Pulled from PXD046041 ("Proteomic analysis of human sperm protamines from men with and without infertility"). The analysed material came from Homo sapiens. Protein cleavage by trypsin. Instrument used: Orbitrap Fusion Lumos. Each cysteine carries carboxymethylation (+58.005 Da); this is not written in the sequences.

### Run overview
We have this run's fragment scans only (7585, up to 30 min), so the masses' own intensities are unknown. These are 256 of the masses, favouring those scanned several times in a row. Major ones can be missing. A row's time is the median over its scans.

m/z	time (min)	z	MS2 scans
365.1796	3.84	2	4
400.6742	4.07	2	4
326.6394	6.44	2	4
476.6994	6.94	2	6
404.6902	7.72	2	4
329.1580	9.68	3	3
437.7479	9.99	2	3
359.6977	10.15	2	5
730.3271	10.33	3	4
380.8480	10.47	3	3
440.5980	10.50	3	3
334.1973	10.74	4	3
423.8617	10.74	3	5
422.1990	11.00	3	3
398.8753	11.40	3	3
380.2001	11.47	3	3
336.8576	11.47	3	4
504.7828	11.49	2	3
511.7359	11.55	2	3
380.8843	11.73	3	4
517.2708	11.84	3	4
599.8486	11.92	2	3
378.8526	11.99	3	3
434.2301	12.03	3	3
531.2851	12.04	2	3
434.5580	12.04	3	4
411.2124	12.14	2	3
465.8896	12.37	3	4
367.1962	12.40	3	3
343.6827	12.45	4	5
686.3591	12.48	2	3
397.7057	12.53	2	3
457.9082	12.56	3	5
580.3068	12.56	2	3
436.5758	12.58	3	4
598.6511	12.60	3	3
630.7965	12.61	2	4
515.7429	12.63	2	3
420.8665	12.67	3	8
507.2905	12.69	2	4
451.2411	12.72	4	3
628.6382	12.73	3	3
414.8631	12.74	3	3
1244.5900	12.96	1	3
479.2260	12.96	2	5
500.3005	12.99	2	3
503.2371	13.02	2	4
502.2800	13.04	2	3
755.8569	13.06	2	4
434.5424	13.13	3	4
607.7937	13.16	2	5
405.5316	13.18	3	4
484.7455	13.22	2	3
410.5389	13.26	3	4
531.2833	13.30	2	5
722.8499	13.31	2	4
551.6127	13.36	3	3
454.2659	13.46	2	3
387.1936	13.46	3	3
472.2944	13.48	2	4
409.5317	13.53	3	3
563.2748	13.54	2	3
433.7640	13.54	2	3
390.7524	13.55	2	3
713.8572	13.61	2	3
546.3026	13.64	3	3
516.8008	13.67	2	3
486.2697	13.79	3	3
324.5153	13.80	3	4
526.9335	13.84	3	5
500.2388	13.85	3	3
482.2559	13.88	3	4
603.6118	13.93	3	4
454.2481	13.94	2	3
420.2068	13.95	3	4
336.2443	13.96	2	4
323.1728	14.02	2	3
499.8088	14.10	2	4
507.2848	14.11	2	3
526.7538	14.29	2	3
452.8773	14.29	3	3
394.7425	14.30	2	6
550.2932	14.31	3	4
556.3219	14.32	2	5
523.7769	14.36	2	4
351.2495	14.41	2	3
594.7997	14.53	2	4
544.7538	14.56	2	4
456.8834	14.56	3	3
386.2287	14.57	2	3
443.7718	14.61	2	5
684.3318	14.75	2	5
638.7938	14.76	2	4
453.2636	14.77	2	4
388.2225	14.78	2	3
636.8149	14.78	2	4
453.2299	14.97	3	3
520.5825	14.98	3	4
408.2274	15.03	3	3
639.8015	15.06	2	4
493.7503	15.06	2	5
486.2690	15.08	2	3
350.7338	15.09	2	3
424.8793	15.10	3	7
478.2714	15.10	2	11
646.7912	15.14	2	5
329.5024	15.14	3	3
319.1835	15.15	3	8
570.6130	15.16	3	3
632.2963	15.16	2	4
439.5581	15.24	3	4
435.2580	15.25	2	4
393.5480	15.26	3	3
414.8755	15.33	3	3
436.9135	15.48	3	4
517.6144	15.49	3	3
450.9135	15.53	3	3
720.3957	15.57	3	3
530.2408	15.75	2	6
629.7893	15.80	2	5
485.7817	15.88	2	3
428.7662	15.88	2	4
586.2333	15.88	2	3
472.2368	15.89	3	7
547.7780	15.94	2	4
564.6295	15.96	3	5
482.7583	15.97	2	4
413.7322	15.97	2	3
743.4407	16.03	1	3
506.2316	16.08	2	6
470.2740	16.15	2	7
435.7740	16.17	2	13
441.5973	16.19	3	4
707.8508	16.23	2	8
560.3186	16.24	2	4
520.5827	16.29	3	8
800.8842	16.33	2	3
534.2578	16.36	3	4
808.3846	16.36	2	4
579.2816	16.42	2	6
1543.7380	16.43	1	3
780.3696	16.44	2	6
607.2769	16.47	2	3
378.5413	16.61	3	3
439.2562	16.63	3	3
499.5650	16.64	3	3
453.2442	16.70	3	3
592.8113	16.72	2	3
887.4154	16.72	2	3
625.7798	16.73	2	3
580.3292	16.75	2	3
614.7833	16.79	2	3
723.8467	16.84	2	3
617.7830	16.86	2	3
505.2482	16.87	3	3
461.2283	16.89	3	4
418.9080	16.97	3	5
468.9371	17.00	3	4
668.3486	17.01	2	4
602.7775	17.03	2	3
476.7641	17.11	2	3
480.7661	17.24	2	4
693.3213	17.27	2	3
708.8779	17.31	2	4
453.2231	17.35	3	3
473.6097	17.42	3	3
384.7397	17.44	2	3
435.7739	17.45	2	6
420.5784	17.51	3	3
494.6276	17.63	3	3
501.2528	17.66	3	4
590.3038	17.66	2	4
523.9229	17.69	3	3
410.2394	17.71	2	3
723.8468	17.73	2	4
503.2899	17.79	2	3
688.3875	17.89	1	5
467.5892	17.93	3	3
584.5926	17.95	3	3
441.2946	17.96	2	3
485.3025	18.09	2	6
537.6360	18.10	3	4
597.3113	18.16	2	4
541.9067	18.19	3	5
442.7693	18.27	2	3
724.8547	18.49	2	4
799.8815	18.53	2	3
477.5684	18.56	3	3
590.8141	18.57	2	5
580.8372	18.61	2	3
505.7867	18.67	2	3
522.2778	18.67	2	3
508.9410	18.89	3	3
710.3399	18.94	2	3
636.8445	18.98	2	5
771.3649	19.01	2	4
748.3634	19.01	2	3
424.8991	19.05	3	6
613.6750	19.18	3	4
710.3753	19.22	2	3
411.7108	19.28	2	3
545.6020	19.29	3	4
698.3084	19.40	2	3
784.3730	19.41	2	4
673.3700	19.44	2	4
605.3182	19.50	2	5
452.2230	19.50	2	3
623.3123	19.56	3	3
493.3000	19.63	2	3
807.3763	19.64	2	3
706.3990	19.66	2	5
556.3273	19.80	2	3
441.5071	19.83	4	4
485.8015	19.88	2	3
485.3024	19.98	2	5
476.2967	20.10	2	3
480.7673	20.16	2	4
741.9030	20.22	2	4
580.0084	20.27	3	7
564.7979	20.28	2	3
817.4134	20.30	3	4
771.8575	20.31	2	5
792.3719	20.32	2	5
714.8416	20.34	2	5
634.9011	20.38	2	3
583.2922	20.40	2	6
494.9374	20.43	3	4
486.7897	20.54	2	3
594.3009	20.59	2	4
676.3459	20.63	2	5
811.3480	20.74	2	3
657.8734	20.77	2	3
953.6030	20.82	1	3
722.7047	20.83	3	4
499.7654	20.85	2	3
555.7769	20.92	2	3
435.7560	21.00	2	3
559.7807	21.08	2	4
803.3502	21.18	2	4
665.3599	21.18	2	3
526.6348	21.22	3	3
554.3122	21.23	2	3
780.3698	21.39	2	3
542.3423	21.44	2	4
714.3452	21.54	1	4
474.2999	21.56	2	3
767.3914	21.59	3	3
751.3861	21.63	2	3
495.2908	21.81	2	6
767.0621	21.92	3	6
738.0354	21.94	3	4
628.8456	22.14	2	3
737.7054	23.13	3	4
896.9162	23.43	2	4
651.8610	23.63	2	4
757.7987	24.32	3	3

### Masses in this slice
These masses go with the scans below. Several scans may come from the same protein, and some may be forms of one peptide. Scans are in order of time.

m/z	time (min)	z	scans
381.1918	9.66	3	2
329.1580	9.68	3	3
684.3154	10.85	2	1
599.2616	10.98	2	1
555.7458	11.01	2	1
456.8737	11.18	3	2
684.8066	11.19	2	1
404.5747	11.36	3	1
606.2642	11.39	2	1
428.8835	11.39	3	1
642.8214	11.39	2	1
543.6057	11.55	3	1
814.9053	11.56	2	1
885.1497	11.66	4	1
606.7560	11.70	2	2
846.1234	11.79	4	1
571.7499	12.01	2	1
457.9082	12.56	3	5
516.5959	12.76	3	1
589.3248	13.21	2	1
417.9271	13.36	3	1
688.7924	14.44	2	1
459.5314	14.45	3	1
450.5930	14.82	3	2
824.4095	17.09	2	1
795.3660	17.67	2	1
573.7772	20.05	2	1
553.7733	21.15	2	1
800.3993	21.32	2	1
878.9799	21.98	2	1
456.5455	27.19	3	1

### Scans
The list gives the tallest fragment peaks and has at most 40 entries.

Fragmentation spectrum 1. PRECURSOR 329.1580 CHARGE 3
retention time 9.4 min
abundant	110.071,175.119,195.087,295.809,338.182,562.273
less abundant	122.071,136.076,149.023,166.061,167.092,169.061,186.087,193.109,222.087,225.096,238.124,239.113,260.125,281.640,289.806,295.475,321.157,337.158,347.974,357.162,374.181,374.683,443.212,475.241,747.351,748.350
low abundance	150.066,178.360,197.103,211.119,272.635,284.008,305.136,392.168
Marked peaks: imm(H) (110.071), y2+ (338.182), y1+ (175.119), y4+ (562.273), internal HG (195.087), internal HG-CO (167.092), y3+ (475.241), y3++ (238.124), y7+++ (295.475), b2+ (239.113), y5-NH3++ (337.158), internal GQ (186.087), y6+ (747.351), internal SH (225.096), imm(Y) (136.076), y4++ (281.640), y2-NH3+ (321.157), y6++ (374.181), internal SH-CO (197.103), a2+ (211.119), y4-H2O++ (272.635)
Leading candidate: THGQSHYR
Conf.: confident
Protein: Protamine-2 (PRM2, P04554)

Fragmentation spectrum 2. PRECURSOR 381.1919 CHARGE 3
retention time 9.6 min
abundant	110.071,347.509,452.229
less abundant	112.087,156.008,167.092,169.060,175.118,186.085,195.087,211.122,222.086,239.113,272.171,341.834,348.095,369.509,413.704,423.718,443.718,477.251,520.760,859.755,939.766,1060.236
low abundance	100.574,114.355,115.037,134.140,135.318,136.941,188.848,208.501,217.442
Compared with scan 1, the neutral mass is about 156.10 Da heavier. The peaks in common include that scan's b2+ and y1+. Shifted by that mass, divided by the ion's charge: scan 1's y6++ to 452.229 (y7++ here), y7+++ to 347.509 (y8+++ here).
Marked peaks: y7++ (452.229), y8+++ (347.509), imm(H) (110.071), b2+ (239.113), y1+ (175.118), y7-NH3++ (443.718), internal HG (195.087), internal HG-CO (167.092), y3-NH3+ (477.251), y6++ (423.718), imm(R-NH3) (112.087), y8++ (520.760), internal GQ (186.085)
Leading candidate: THGQSHYRR
Conf.: confident
Protein: Protamine-2 (PRM2, P04554)

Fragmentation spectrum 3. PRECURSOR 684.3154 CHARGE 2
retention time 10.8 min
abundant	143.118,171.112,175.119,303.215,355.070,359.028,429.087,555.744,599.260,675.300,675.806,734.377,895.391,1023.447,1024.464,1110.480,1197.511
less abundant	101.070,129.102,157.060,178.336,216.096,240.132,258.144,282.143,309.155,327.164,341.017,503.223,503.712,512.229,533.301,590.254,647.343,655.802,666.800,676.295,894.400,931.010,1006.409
Marked peaks: y7+ (895.391), y10++ (599.260), a2+ (143.118), y6+ (734.377), y8+ (1023.447), y10+ (1197.511), y9++ (555.744), y2+ (303.215), y9+ (1110.480), b2+ (171.112), y1+ (175.119), y8-NH3++ (503.712), y10-H2O++ (590.254), y8++ (512.229), b4-H2O+ (327.164), b3+ (258.144), y5+ (647.343), b3-H2O+ (240.132), internal SQ (216.096), y11++ (655.802), imm(Q) (101.070), y8-H2O++ (503.223), y4+ (533.301)
Leading candidate: GLSSQCSNTEKR
Conf.: confident
Protein: Semenogelin-2 (SEMG2, Q02383)

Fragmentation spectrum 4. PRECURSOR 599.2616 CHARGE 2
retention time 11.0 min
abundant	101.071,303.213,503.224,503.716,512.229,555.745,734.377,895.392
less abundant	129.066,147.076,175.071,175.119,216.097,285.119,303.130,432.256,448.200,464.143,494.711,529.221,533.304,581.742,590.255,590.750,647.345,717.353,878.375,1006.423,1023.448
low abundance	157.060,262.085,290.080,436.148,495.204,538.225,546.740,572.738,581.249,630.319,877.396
Against scan 3, this peptide measures about 170.11 Da lighter. The peaks in common include scan 3's y2+, y4+, y5+, y6+, y7+, y8+, y8++ and y9++.
Marked peaks: y7+ (895.392), y8-NH3++ (503.716), y6+ (734.377), imm(Q) (101.071), y9++ (555.745), y8-H2O++ (503.224), y8++ (512.229), y2+ (303.213), y8+ (1023.448), precursor-NH3++ (590.750), precursor-H2O++ (590.255), y5+ (647.345), y1+ (175.119), y8-NH3+ (1006.423), a2+ (147.076), b2+ (175.071), y4+ (533.304), b3-H2O+ (285.119), b3+ (303.130), y3+ (432.256), y7++ (448.200), b4+ (464.143), internal SQ (216.097), y6-NH3+ (717.353), b2-H2O+ (157.060), y9-H2O++ (546.740), internal QC (290.080), y5-NH3+ (630.319), internal QC-CO (262.085), a4+ (436.148)
Leading candidate: SSQCSNTEKR
Conf.: confident
Protein: Semenogelin-2 (SEMG2, Q02383)

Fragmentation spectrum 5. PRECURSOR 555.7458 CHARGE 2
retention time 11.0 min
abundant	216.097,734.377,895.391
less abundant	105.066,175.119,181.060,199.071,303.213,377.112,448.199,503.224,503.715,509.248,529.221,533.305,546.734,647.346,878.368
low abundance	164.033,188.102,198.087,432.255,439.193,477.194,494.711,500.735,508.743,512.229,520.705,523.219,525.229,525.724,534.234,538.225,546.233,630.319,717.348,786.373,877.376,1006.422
Against scan 4, the neutral mass is about 87.03 Da lighter. The peaks in common include scan 4's y2+, y3+, y4+, y5+, y6+, y7+, y7++ and y8++. Shifted by that mass: that scan's b3+ to 216.097 (b2+ here), b4+ to 377.112 (b3+ here).
Marked peaks: y7+ (895.391), b2+ (216.097), y6+ (734.377), y2+ (303.213), precursor-H2O++ (546.734), y8-NH3++ (503.715), y7++ (448.199), y1+ (175.119), y5+ (647.346), y7-NH3+ (878.368), y4+ (533.305), y8-H2O++ (503.224), b3+ (377.112), b2-NH3+ (199.071), y8++ (512.229), y7-H2O+ (877.376), y3+ (432.255), y6-NH3+ (717.348), y8-NH3+ (1006.422), a2+ (188.102), y5-NH3+ (630.319), b2-H2O+ (198.087), y7-H2O++ (439.193)
Leading candidate: SQCSNTEKR
Conf.: confident
Protein: Semenogelin-2 (SEMG2, Q02383)

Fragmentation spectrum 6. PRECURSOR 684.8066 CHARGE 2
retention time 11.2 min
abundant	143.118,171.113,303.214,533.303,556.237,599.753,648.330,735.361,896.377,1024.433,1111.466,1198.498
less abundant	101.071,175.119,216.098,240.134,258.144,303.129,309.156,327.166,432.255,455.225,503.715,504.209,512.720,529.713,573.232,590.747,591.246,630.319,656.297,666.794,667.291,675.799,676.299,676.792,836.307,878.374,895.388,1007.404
Relative to scan 3, the neutral mass is about 0.98 Da heavier. Recurring here: that scan's b2+, b3+, y1+, y2+ and y4+. Shifted by that mass, divided by the ion's charge: that scan's y5+ to 648.330, y6+ to 735.361, y7+ to 896.377, y8+ to 1024.433, y8++ to 512.720.
Marked peaks: y7+ (896.377), y10++ (599.753), y4+ (533.303), a2+ (143.118), y6+ (735.361), y10+ (1198.498), y9++ (556.237), y5+ (648.330), y9+ (1111.466), y2+ (303.214), b2+ (171.113), y8+ (1024.433), y1+ (175.119), precursor-NH3++ (676.299), precursor-H2O++ (675.799), b3+ (258.144), y8-NH3++ (504.209), b4-H2O+ (327.166), y10-H2O++ isotope (591.246), y8-NH3+ (1007.404), y10-H2O++ (590.747), y8++ (512.720), b3-H2O+ (240.134), y3+ (432.255), internal SQ (216.098), y8-H2O++ (503.715), internal SSQ (303.129), b8+ (836.307), y11++ (656.297), imm(Q) (101.071), b5-H2O+ (455.225), y7-H2O+ (878.374), y5-H2O+ (630.319)
Leading candidate: GLSSQCSN[+0.9840]TEKR
Conf.: confident
Protein: Semenogelin-2 (SEMG2, Q02383)

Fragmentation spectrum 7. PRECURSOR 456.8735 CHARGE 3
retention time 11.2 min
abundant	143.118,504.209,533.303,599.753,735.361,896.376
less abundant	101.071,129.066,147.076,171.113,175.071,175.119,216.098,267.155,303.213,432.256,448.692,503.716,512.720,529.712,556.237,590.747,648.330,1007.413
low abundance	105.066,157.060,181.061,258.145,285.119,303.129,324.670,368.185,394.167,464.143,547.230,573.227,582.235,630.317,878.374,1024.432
The same neutral mass as scan 6, in a different charge state and at about the same time. Recurring here: that scan's y4+, y5+, y6+, y7+, y8+, y8++, y9++ and y10++.
Marked peaks: a2+ (143.118), y7+ (896.376), y10++ (599.753), y8-NH3++ (504.209), y6+ (735.361), y4+ (533.303), y5+ (648.330), b2+ (171.113), y8-H2O++ (503.716), y2+ (303.213), imm(Q) (101.071), y9++ (556.237), y1+ (175.119), y7++ (448.692), y8++ (512.720), internal SQ (216.098), internal SS-CO (147.076), y3+ (432.256), internal SS (175.071), y4++ (267.155), y10-H2O++ (590.747), y8-NH3+ (1007.413), internal SSQ-H2O (285.119), y8+ (1024.432), b3+ (258.145), y6++ (368.185), y5++ (324.670), internal SSQ (303.129), y7-H2O+ (878.374), internal SSQC (464.143), internal SS-H2O (157.060), y5-H2O+ (630.317), y9-H2O++ (547.230)
Leading candidate: GLSSQCSN[+0.9840]TEKR
Conf.: confident
Protein: Semenogelin-2 (SEMG2, Q02383)

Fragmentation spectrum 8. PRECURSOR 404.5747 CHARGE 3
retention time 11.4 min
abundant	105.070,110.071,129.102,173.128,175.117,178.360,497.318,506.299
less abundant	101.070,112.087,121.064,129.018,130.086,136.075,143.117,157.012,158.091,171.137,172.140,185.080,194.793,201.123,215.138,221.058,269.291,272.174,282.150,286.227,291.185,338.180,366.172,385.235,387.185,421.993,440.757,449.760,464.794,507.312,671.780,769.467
Marked peaks: a2+ (173.128), y9++ (506.299), y1+ (175.117), y4+ (497.318), y7++ (385.235), y7+ (769.467), y8-H2O++ (440.757), b2+ (201.123), y8++ (449.760), internal LESG (387.185), y2+ (272.174), imm(R-NH3) (112.087), y1-NH3+ (158.091)
Leading candidate: TVLESGKPKPR
Conf.: confident
Protein: Spermatogenesis-associated protein 31E1 (SPATA31E1, Q6ZUB1)

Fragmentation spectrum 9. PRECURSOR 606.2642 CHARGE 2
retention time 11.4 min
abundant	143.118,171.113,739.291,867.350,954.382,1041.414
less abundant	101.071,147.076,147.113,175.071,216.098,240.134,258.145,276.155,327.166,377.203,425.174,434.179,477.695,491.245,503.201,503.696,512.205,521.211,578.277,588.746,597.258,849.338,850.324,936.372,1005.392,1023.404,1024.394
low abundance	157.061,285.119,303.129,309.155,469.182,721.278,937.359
Against scan 3, this peptide measures about 156.10 Da lighter. Shared peaks include scan 3's b2+ and b3+. Shifted by that mass: scan 3's y2+ to 147.113 (y1+ here), y4+ to 377.203 (y3+ here), y5+ to 491.245 (y4+ here), y6+ to 578.277 (y5+ here), y7+ to 739.291 (y6+ here).
Marked peaks: y9+ (1041.414), a2+ (143.118), y6+ (739.291), y8+ (954.382), b2+ (171.113), y7+ (867.350), y5+ (578.277), y7-NH3+ (850.324), b3+ (258.145), y9-H2O++ (512.205), y7-H2O++ (425.174), y7++ (434.179), y9-H2O+ (1023.404), internal SS (175.071), y9-NH3+ (1024.394), y3+ (377.203), precursor-H2O++ (597.258), b4-H2O+ (327.166), y4+ (491.245), b3-H2O+ (240.134), y1+ (147.113), imm(Q) (101.071), internal SQ (216.098), internal SS-CO (147.076), b9+ (936.372), y7-H2O+ (849.338), y9++ (521.211), y8++ (477.695), y2+ (276.155), b7+ (721.278), internal SS-H2O (157.061), y8-NH3+ (937.359), y8-NH3++ (469.182), internal SSQ-H2O (285.119), internal SSQ (303.129)
Leading candidate: GLSSQCSNTEK
Conf.: confident
Protein: Semenogelin-2 (SEMG2, Q02383)

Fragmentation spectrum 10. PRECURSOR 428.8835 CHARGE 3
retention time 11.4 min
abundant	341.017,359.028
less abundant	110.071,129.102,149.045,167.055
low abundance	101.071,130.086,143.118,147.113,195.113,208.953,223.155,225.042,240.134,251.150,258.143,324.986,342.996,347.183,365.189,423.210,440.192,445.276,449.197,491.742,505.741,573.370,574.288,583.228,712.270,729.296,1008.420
Marked peaks: y1-H2O+ (129.102), imm(H) (110.071), b2+ (251.150), b6+ (712.270), y1+ (147.113), y4+ (445.276), y1-NH3+ (130.086), b8++ (449.197), a2+ (223.155), b5+ (583.228), b8-H2O++ (440.192), y2-NH3+ (258.143), b9++ (505.741), y10++ (574.288), b3+ (365.189), precursor-NH3+++ (423.210), b3-H2O+ (347.183), imm(Q) (101.071), y5+ (573.370)
Leading candidate: HLNCGEKGIQK
Conf.: confident
Protein: Semenogelin-2 (SEMG2, Q02383)

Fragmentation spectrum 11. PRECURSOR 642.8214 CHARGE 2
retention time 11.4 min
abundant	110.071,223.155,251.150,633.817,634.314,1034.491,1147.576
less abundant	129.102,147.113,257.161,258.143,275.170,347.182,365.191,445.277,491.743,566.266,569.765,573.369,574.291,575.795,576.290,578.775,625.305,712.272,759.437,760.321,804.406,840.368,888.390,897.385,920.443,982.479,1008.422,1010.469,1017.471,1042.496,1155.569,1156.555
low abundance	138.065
The same neutral mass as scan 10, in a different charge state and at about the same time. Recurring here: that scan's b2+, b3+, b6+, y1+, y4+, y5+ and y10++.
Marked peaks: y9+ (1034.491), b2+ (251.150), a2+ (223.155), imm(H) (110.071), precursor-NH3++ (634.314), precursor-H2O++ (633.817), y10+ (1147.576), b9+ (1010.469), y1-H2O+ (129.102), y8+ (920.443), y4+ (445.277), y2-NH3+ (258.143), y10++ (574.291), b3-H2O+ (347.182), b6+ (712.272), b10++ (569.765), y2+ (275.170), y9-NH3+ (1017.471), y5+ (573.369), y2-H2O+ (257.161), y1+ (147.113), y7+ (759.437), b3+ (365.191), b7+ (840.368), a9+ (982.479), b8+ (897.385)
Leading candidate: HLNCGEKGIQK
Conf.: confident
Protein: Semenogelin-2 (SEMG2, Q02383)

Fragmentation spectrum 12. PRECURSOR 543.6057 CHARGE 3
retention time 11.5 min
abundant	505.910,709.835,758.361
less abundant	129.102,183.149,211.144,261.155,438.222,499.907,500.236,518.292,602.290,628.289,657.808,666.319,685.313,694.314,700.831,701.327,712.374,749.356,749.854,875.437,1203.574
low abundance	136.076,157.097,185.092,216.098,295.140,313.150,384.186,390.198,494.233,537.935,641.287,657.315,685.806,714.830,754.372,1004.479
Marked peaks: y13+++ (505.910), y13++ (758.361), y12++ (709.835), y10++ (602.290), y13-NH3++ (749.854), y12-NH3++ (701.327), y11++ (666.319), y2+ (261.155), y11-NH3++ (657.808), y6+ (712.374), y13-H2O++ (749.356), y7++ (438.222), y12-H2O++ (700.831), y7+ (875.437), a2+ (183.149), y1-H2O+ (129.102), y4+ (518.292), b2+ (211.144), y10+ (1203.574), internal PS (185.092), y8+ (1004.479), imm(Y) (136.076), internal SQ (216.098), internal PSQAQE (641.287), internal PSQ-H2O (295.140), internal PS-CO (157.097), y11-H2O++ (657.315), y8-NH3++ (494.233), y3+ (390.198), internal PSQA (384.186), internal PSQ (313.150), precursor-NH3+++ (537.935), b7+ (754.372)
Leading candidate: IPSQAQEYGHKENK
Conf.: confident
Protein: Semenogelin-2 (SEMG2, Q02383)

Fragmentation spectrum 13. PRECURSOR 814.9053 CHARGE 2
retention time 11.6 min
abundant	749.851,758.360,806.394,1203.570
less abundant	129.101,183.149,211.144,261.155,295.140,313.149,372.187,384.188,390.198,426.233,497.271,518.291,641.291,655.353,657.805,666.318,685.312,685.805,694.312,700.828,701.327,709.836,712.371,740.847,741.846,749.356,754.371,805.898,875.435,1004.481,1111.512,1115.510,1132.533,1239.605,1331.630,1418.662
The same neutral mass as scan 12, in a different charge state and at about the same time. The peaks in common include that scan's y4+, y6+, y7+, y8+, y10+, y11++, y12++ and y13++.
Marked peaks: y13++ (758.360), precursor-NH3++ (806.394), y13-NH3++ (749.851), y10+ (1203.570), y12+ (1418.662), precursor-H2O++ (805.898), y13-H2O++ (749.356), y7+ (875.435), y2+ (261.155), y12++ (709.836), y6+ (712.371), y9+ (1132.533), y3+ (390.198), a2+ (183.149), y8+ (1004.481), b11+ (1239.605), y4+ (518.291), internal PSQ (313.149), y9-NH3+ (1115.510), b13++ (741.846), b2+ (211.144), internal PSQA (384.188), y3-H2O+ (372.187), y12-NH3++ (701.327), b4+ (426.233), internal PSQ-H2O (295.140), y5+ (655.353), b5+ (497.271), b10+ (1111.512), internal PSQAQE (641.291), b7+ (754.371), y11-NH3++ (657.805), y11++ (666.318), y11+ (1331.630), y12-H2O++ (700.828), y1-H2O+ (129.101)
Leading candidate: IPSQAQEYGHKENK
Conf.: confident
Protein: Semenogelin-2 (SEMG2, Q02383)

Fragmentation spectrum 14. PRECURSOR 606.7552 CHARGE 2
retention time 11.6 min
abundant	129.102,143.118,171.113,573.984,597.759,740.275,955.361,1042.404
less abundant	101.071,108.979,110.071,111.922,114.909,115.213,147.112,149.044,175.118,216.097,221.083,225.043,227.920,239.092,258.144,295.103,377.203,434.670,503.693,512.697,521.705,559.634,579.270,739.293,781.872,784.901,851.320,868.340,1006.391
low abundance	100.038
Relative to scan 9, this peptide measures about 0.98 Da heavier. Shared peaks include scan 9's b2+, b3+, y1+ and y3+. Moved by the same mass, divided by the ion's charge: scan 9's y5+ to 579.270, y6+ to 740.275, y7+ to 868.340, y7++ to 434.670, y8+ to 955.361.
Marked peaks: y9+ (1042.404), a2+ (143.118), y6+ (740.275), y8+ (955.361), b2+ (171.113), precursor-H2O++ (597.759), y1-H2O+ (129.102), y7+ (868.340), b3+ (258.144), y3+ (377.203), y5+ (579.270), y7-NH3+ (851.320), y1+ (147.112), y9-H2O++ (512.697), y9++ (521.705), y7++ (434.670), internal SQ (216.097), imm(Q) (101.071)
Leading candidate: GLSSQCSN[+0.9840]TEK
Conf.: fairly confident
Protein: Semenogelin-2 (SEMG2, Q02383)

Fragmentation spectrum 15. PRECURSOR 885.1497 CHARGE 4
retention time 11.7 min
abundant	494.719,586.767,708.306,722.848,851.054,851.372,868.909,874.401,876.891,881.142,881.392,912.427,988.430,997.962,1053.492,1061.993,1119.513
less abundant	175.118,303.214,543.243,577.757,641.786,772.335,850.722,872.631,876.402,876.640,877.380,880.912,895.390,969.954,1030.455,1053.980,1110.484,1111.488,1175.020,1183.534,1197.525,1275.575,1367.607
Against scan 3, this peptide measures about 2169.95 Da heavier. Recurring here: scan 3's y1+, y2+, y7+, y9+ and y10+.
Marked peaks: b10+ (988.430), y16++ (868.909), b10++ (494.719), y19++ (997.962), y21++ (1119.513), y24+++ isotope (851.054), y17++ (912.427), b14++ (708.306), y20++ (1061.993), y20-NH3++ (1053.492), b12++ (586.767), b9+ (874.401), y24+++ (850.722), y10+ (1197.525), b11++ (543.243), b15++ (772.335), y22++ (1183.534), y2+ (303.214), y22-NH3++ (1175.020), y7+ (895.390), b12-H2O++ (577.757), y7-H2O+ (877.380), y1+ (175.118), y9+ isotope (1111.488), b13-H2O++ (641.786), y24++ (1275.575), y12+ (1367.607), y9+ (1110.484)
Leading candidate: GGQAHHGTQNPSQDQGNSPSGKGLSSQCSNTEKR
Conf.: fairly confident
Protein: Semenogelin-2 (SEMG2, Q02383)

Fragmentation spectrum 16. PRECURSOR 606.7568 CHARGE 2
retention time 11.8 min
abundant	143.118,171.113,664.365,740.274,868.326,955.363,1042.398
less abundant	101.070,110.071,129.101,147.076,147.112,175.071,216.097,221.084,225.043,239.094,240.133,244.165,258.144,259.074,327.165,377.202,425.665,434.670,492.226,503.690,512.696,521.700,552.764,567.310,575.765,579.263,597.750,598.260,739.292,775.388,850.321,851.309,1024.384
The same precursor as scan 14 and at about the same time. The peaks in common include that scan's y3+, y5+, y6+, y7+, y7++, y8+, y9+ and y9++.
Marked peaks: a2+ (143.118), y9+ (1042.398), y6+ (740.274), y8+ (955.363), b2+ (171.113), y7+ (868.326), y5+ (579.263), y7-NH3+ (851.309), b3+ (258.144), precursor-H2O++ (597.750), y1-H2O+ (129.101), y1+ (147.112), y9-H2O++ (512.696), y3+ (377.202), y7-H2O++ (425.665), b4-H2O+ (327.165), y7-H2O+ (850.321), y7++ (434.670), y9-H2O+ (1024.384), y4+ (492.226), internal SS (175.071), b3-H2O+ (240.133), internal SS-CO (147.076), internal SQ (216.097), imm(Q) (101.070), y9++ (521.700)
Leading candidate: GLSSQCSN[+0.9840]TEK
Conf.: confident
Protein: Semenogelin-2 (SEMG2, Q02383)

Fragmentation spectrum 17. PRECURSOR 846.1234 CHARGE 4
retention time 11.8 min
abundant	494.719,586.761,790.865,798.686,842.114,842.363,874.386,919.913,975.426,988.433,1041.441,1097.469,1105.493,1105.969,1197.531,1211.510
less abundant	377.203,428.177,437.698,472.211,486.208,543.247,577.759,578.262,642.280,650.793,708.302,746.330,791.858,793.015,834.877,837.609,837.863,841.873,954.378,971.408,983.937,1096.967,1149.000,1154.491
Compared with scan 15, the neutral mass is about 156.11 Da lighter. Recurring here: that scan's b9+, b10+, b10++, b11++, b12++ and b14++. Shifted by that mass, divided by the ion's charge: scan 15's y9+ to 954.378 (y8+ here), y12+ to 1211.510 (y11+ here), y16++ to 790.865 (y15++ here), y19++ to 919.913 (y18++ here), y20++ to 983.937 (y19++ here).
Marked peaks: b10+ (988.433), b10++ (494.719), y20++ (1041.441), y18++ (919.913), y23+++ (798.686), y15++ (790.865), y11+ (1211.510), b23-NH3++ (1105.969), b9+ (874.386), y21-NH3++ isotope (1097.469), y23++ (1197.531), y21++ (1105.493), y19-NH3++ (975.426), b12++ (586.761), y22++ (1149.000), y10++ isotope (578.262), y21-NH3++ (1096.967), b14++ (708.302), y8+ (954.378), b10-NH3++ (486.208), b11++ (543.247), y19++ (983.937), b13-NH3++ (642.280), b10-NH3+ (971.408), b9++ (437.698), y10+ (1154.491), y10++ (577.759), b8+ (746.330), internal PSQD (428.177), b13++ (650.793), y3+ (377.203), precursor-NH3++++ (841.873)
Leading candidate: GGQAHHGTQNPSQDQGNSPSGKGLSSQCSNTEK
Conf.: fairly confident
Protein: Semenogelin-2 (SEMG2, Q02383)

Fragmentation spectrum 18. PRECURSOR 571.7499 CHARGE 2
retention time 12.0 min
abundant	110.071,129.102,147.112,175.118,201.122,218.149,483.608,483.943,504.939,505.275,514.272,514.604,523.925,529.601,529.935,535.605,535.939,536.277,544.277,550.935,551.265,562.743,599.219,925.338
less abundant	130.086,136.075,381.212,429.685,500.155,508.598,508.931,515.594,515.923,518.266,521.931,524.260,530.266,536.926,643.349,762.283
Marked peaks: y1-H2O+ (129.102), precursor-H2O++ (562.743), y1+ (147.112), y2+ (218.149), y4+ (544.277), y2-NH3+ (201.122), imm(H) (110.071), b7+ (925.338), b5+ (599.219), b6+ (762.283), y1-NH3+ (130.086), y3+ (381.212), b4+ (500.155), imm(Y) (136.075), y5+ (643.349)
Leading candidate: CSNHVYYAK
Conf.: confident
Protein: Acrosin-binding protein (ACRBP, Q8NEB7)

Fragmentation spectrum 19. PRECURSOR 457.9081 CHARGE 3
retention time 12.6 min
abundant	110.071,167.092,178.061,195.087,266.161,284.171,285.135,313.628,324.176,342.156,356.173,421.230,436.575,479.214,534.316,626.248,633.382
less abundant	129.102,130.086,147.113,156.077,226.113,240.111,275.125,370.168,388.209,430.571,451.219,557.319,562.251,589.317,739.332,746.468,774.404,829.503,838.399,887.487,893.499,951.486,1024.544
Marked peaks: imm(H) (110.071), b2+ (195.087), b5++ (313.628), y2+ (284.171), y5+ (633.382), y4+ (534.316), b4+ (479.214), precursor-CH4SO+++ (436.575), y2-H2O+ (266.161), y3+ (421.230), b3+ (342.156), internal HF (285.135), a2+ (167.092), b5+ (626.248), b6++ (370.168), y6+ (746.468), y9-CH4SO++ (557.319), y1-H2O+ (129.102), b8+ (951.486), y9++ (589.317), internal HH (275.125), y1+ (147.113), b8-CH4SO+ (887.487), b4++ (240.111), b5-CH4SO+ (562.251), b6+ (739.332), y7-CH4SO+ (829.503), b7+ (838.399), internal IHH (388.209), y1-NH3+ (130.086), a4+ (451.219), b7-CH4SO+ (774.404), b9-CH4SO+ (1024.544), y7+ (893.499)
Leading candidate: GHFHM[+15.9949]IVIHHK
Conf.: confident
Protein: Semenogelin-2 (SEMG2, Q02383)

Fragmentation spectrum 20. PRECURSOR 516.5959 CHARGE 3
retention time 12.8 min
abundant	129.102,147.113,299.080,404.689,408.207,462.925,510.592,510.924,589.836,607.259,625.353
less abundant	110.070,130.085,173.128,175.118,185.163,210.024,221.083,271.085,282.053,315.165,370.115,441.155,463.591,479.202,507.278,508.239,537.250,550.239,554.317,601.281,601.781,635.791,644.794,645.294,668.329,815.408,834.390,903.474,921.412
Marked peaks: y12++ (625.353), b2+ (299.080), precursor-NH3+++ (510.924), y11++ (589.836), y1+ (147.113), precursor-H2O+++ (510.592), y13+++ (462.925), y1-H2O+ (129.102), y10++ (554.317), b3+ (370.115), y1-NH3+ (130.085), imm(H) (110.070), a2+ (271.085), b12-H2O++ (635.791), b12++ isotope (645.294), b10++ (537.250), b4+ (441.155), b11++ (601.281), b4++ (221.083), b12++ (644.794)
Leading candidate: CHAAPRPNPAQSLK
Conf.: confident
Protein: Sperm acrosome developmental regulator (SPACDR, Q8IZ16)

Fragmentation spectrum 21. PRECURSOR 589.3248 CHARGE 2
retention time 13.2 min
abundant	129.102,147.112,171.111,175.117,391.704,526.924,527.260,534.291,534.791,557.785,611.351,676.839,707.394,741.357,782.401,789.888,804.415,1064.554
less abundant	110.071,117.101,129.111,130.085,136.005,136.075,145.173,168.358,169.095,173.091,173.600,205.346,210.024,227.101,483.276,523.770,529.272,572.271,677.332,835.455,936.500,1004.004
Marked peaks: y1-H2O+ (129.102), y11+ (1064.554), y7+ (707.394), y1+ (147.112), b2+ (171.111), y11-H2O++ (523.770), y8+ (835.455), y9+ (936.500), y1-NH3+ (130.085)
Leading candidate: IGATQTSTASLK
Conf.: confident
Protein: Spermatogenesis-associated protein 31H1 (SPATA31H1, Q68DN1)

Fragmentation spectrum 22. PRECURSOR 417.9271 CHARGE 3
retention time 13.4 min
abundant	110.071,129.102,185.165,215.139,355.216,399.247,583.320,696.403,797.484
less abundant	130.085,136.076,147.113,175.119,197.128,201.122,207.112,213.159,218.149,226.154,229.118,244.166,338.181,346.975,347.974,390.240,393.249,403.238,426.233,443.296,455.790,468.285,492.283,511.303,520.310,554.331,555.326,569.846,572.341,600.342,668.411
Marked peaks: y7++ (399.247), a2+ (185.165), y1-H2O+ (129.102), y7+ (797.484), y10++ (569.846), y2-H2O+ (226.154), y9++ (520.310), y2+ (244.166), y5-H2O+ (554.331), y9-H2O++ (511.303), y1+ (147.113), internal ELPK (468.285), y5+ (572.341), y8++ (455.790), y7-H2O++ (390.240), b2+ (213.159), y4+ (443.296), y1-NH3+ (130.085), internal PKEA (426.233)
Leading candidate: LVELPKEAKPK
Conf.: confident
Protein: Sperm acrosome developmental regulator (SPACDR, Q8IZ16)

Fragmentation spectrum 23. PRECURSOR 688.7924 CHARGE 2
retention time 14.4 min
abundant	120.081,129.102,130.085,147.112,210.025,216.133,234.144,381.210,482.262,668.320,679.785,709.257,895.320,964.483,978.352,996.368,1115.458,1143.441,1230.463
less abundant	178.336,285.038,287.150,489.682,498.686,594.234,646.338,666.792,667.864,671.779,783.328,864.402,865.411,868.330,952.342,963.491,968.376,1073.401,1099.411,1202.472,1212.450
Marked peaks: y2+ (234.144), b8+ (996.368), b9+ (1143.441), b7+ (895.320), precursor-H2O++ (679.785), b5+ (709.257), imm(F) (120.081), y1-H2O+ (129.102), y1+ (147.112), b10+ (1230.463), y4+ (482.262), y3+ (381.210), y6+ (668.320), y1-NH3+ (130.085), b8-H2O+ (978.352), y2-H2O+ (216.133), y9+ (1073.401), b10-H2O+ (1212.450), a8+ (968.376), b2-NH3+ (287.150), b8++ (498.686), b4+ (594.234), b8-H2O++ (489.682), a10+ (1202.472)
Leading candidate: FRCEDGETFSK
Conf.: confident
Protein: CCN family member 1 (CCN1, O00622)

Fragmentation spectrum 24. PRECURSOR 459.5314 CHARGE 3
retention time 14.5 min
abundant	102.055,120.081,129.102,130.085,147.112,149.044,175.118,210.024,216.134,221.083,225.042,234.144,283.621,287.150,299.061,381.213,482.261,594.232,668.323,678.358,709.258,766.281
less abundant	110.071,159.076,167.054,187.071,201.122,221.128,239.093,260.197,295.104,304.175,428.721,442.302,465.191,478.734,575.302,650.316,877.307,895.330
Same neutral mass as scan 23, in a different charge state and at about the same time. Recurring here: that scan's b4+, b5+, b7+, y1+, y2+, y3+, y4+ and y6+.
Marked peaks: y4+ (482.261), y2+ (234.144), y1-H2O+ (129.102), imm(F) (120.081), b5+ (709.258), y1+ (147.112), b6+ (766.281), imm(E) (102.055), y3+ (381.213), b2-NH3+ (287.150), b4+ (594.232), y1-NH3+ (130.085), y6+ (668.323), y2-H2O+ (216.134), y6-H2O+ (650.316), b2+ (304.175), b7-H2O+ (877.307), b7+ (895.330), internal GE-CO (159.076), b3+ (465.191), internal GE (187.071)
Leading candidate: FRCEDGETFSK
Conf.: confident
Protein: CCN family member 1 (CCN1, O00622)

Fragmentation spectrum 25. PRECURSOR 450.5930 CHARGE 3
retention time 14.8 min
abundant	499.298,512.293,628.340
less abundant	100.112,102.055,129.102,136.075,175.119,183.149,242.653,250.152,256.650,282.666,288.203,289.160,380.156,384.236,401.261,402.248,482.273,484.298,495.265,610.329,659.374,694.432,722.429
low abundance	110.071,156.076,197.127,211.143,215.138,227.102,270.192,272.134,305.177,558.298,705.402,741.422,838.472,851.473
Marked peaks: b4+ (512.293), y4+ (499.298), y5+ (628.340), internal PI-CO (183.149), y1+ (175.119), b3+ (384.236), a4+ (484.298), y5-H2O+ (610.329), y4++ (250.152), b4-NH3+ (495.265), b6+ (722.429), y3+ (402.248), b4++ (256.650), y2+ (289.160), y4-NH3+ (482.273), imm(E) (102.055), a6+ (694.432), y2-NH3+ (272.134), b5++ (305.177), y6+ (741.422), b6-NH3+ (705.402), internal EP (227.102), y7+ (838.472), internal PI (211.143), b7+ (851.473), b2+ (270.192)
Leading candidate: RINQPIEPLNR
Conf.: confident
Protein: Cilia- and flagella-associated protein 90 (CFAP90, A4QMS7)

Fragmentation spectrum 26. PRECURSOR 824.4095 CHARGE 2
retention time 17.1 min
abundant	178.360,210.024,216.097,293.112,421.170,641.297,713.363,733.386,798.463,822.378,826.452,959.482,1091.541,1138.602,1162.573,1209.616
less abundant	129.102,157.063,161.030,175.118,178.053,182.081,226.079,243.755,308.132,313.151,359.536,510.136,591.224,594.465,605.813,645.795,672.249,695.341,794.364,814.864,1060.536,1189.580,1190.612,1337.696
Marked peaks: b7+ (826.452), b10+ (1138.602), y2-H2O+ (293.112), y9+ (1091.541), b11+ (1209.616), b6+ (713.363), b2+ (216.097), y3-H2O+ (421.170), y7+ (822.378), b12+ (1337.696), y10+ (1190.612), internal PSQ (313.151), y1+ (182.081)
Leading candidate: SQNQVRIPSQAQEY
Conf.: confident
Protein: Semenogelin-2 (SEMG2, Q02383)

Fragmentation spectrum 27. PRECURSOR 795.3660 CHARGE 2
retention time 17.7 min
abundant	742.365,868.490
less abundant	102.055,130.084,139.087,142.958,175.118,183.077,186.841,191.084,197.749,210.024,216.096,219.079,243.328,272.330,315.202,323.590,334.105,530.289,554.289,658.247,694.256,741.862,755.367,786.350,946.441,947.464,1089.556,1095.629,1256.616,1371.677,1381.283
Marked peaks: y8+ (868.490), y13+ (1371.677), a2+ (191.084), b2+ (219.079), y3+ (315.202), y11+ (1095.629), y12+ (1256.616), precursor-H2O++ (786.350), b7-CH4SO+ (658.247), y5+ (530.289), b3+ (334.105), internal PQISQ (554.289), internal SQ (216.096), y1-NH3+ (130.084)
Leading candidate: M[+15.9949]ADCGGLPQISQPAK
Conf.: fairly confident
Protein: Protein NDRG1 (NDRG1, Q92597)

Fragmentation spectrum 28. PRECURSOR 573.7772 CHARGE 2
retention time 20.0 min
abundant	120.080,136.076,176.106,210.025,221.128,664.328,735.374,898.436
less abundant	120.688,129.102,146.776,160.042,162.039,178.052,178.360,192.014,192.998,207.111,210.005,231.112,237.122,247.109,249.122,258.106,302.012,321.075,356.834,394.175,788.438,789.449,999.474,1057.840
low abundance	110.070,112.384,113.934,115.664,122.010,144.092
Marked peaks: y8+ (898.436), y7+ (735.374), imm(Y) (136.076), imm(F) (120.080), y6+ (664.328), a2+ (221.128), b3-H2O+ (394.175), y9+ (999.474), b2+ (249.122), b2-H2O+ (231.112), y1-H2O+ (129.102)
Leading candidate: FTYAGCLSVK
Conf.: fairly confident
Protein: CCN family member 1 (CCN1, O00622)

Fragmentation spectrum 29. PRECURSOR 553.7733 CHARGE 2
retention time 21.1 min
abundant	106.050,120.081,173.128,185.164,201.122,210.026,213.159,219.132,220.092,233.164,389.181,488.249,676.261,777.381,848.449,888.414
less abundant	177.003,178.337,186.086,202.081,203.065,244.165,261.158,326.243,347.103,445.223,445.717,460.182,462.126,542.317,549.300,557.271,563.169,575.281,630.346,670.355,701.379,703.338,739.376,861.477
Marked peaks: b2+ (213.159), a2+ (185.164), y2+ (219.132), y2-H2O+ (201.122), y1+ (106.050), b8+ (888.414), internal CGQ (347.103), b5+ (542.317), b3+ (326.243), b6+ (703.338), internal DCGQ (462.126), internal CGQL (460.182)
Leading candidate: IVITDCGQLS
Conf.: confident
Protein: Peptidyl-prolyl cis-trans isomerase F, mitochondrial (PPIF, P30405)

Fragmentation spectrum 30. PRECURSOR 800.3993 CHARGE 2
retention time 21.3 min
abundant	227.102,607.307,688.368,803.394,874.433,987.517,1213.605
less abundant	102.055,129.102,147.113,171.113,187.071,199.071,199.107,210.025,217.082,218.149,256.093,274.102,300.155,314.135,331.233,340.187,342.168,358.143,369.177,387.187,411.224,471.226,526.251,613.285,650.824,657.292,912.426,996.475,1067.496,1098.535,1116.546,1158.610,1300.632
Marked peaks: y6+ (688.368), y11+ (1213.605), y8+ (874.433), y11++ (607.307), y9+ (987.517), y7+ (803.394), internal PE (227.102), b4+ (387.187), b2+ (171.113), internal GES (274.102), y10+ (1116.546), b3+ (300.155), internal PELAD (526.251), internal PEL (340.187), y12+ (1300.632), internal ESP (314.135), y2+ (218.149), y3+ (331.233), b6+ (613.285), y1+ (147.113), internal ES (217.082), internal PE-CO (199.107), internal ES-H2O (199.071), b4-H2O+ (369.177), y1-H2O+ (129.102), y12++ (650.824), internal PELA (411.224), internal GES-H2O (256.093), internal GE (187.071), internal PCVL (471.226), imm(E) (102.055), internal PCV (358.143), b9+ (912.426), y10-H2O+ (1098.535)
Leading candidate: LGESPELADPCVLAK
Conf.: confident
Protein: Sperm acrosome developmental regulator (SPACDR, Q8IZ16)

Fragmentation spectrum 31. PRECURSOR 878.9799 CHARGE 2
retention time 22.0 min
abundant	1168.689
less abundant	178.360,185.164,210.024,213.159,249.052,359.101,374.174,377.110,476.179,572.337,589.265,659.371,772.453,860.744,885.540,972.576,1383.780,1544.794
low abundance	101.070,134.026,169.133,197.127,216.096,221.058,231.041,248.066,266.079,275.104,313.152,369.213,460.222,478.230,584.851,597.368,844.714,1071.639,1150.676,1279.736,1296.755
Marked peaks: y11+ (1168.689), y5+ (572.337), y7+ (772.453), b2+ (213.159), y9+ (972.576), y6+ (659.371), a2+ (185.164), b3+ (374.174), internal CSQ (377.110), internal CSQ-H2O (359.101), y8+ (885.540), y13+ (1383.780), b5+ (589.265), y14+ (1544.794), internal CS (249.052), y10+ (1071.639), internal LC (275.104), y11++ (584.851), imm(Q) (101.070), internal PV-CO (169.133), y12-NH3+ (1279.736), y12+ (1296.755), y11-H2O+ (1150.676), internal PV (197.127), internal CS-CO (221.058), internal SQP (313.152), internal CS-H2O (231.041), internal SQ (216.096)
Leading candidate: VLCSQPVSILSPNTLK
Conf.: confident
Protein: Acrosin-binding protein (ACRBP, Q8NEB7)

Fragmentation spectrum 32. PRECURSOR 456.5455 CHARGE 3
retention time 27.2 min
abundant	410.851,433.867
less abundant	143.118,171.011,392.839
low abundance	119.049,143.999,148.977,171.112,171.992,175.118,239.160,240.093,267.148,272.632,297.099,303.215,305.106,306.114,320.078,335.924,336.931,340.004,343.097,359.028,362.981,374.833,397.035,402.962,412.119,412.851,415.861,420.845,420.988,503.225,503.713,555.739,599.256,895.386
The same neutral mass as scan 3, in a different charge state, but 16 min later. Recurring here: scan 3's b2+, y1+, y2+, y7+, y9++ and y10++.
Marked peaks: a2+ (143.118), y7+ (895.386), y10++ (599.256), y8-H2O++ (503.225), y8-NH3++ (503.713), y9++ (555.739), b2+ (171.112), y2+ (303.215), y1+ (175.118)
Leading candidate: GLSSQCSNTEKR
Conf.: fairly confident
Protein: Semenogelin-2 (SEMG2, Q02383)

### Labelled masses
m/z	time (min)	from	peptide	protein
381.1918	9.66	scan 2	THGQSHYRR	PRM2
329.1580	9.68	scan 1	THGQSHYR	PRM2
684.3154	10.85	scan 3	GLSSQCSNTEKR	SEMG2
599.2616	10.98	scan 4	SSQCSNTEKR	SEMG2
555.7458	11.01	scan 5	SQCSNTEKR	SEMG2
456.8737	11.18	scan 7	GLSSQCSN[+0.9840]TEKR	SEMG2
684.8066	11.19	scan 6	GLSSQCSN[+0.9840]TEKR	SEMG2
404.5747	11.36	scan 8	TVLESGKPKPR	SPATA31E1
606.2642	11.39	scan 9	GLSSQCSNTEK	SEMG2
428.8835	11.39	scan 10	HLNCGEKGIQK	SEMG2
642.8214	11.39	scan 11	HLNCGEKGIQK	SEMG2
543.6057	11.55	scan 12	IPSQAQEYGHKENK	SEMG2
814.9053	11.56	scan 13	IPSQAQEYGHKENK	SEMG2
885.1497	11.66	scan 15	GGQAHHGTQNPSQDQGNSPSGKGLSSQCSNTEKR	SEMG2
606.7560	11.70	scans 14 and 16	GLSSQCSN[+0.9840]TEK	SEMG2
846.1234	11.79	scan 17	GGQAHHGTQNPSQDQGNSPSGKGLSSQCSNTEK	SEMG2
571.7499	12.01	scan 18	CSNHVYYAK	ACRBP
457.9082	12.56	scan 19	GHFHM[+15.9949]IVIHHK	SEMG2
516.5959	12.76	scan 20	CHAAPRPNPAQSLK	SPACDR
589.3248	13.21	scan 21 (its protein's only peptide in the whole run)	IGATQTSTASLK	SPATA31H1 (rests on one peptide)
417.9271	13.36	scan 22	LVELPKEAKPK	SPACDR
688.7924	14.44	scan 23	FRCEDGETFSK	CCN1
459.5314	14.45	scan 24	FRCEDGETFSK	CCN1
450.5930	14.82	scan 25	RINQPIEPLNR	CFAP90
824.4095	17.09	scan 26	SQNQVRIPSQAQEY	SEMG2
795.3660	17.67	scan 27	M[+15.9949]ADCGGLPQISQPAK	NDRG1
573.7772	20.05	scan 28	FTYAGCLSVK	CCN1
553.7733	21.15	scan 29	IVITDCGQLS	PPIF
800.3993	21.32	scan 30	LGESPELADPCVLAK	SPACDR
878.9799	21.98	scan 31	VLCSQPVSILSPNTLK	ACRBP
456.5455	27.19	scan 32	GLSSQCSNTEKR	SEMG2

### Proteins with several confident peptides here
- Scans 1 and 2: 2 peptides of Protamine-2 (PRM2, P04554). These scans cover residues 47-55 of its 102 residues.
- Scans 3, 4, 5, 6, 7, 9, 10, 11, 12, 13, 14, 15, 16, 17, 19, 26 and 32: 10 peptides of Semenogelin-2 (SEMG2, Q02383). These scans cover residues 121-165, 357-367 and 386-405 of its 582 residues.
- Scans 18 and 31: 2 peptides of Acrosin-binding protein (ACRBP, Q8NEB7). These scans cover residues 111-119 and 121-136 of its 543 residues.
- Scans 20, 22 and 30: 3 peptides of Sperm acrosome developmental regulator (SPACDR, Q8IZ16). These scans cover residues 59-84 and 186-199 of its 206 residues.
- Scans 23, 24 and 28: 2 peptides of CCN family member 1 (CCN1, O00622). These scans cover residues 298-307 and 335-345 of its 381 residues.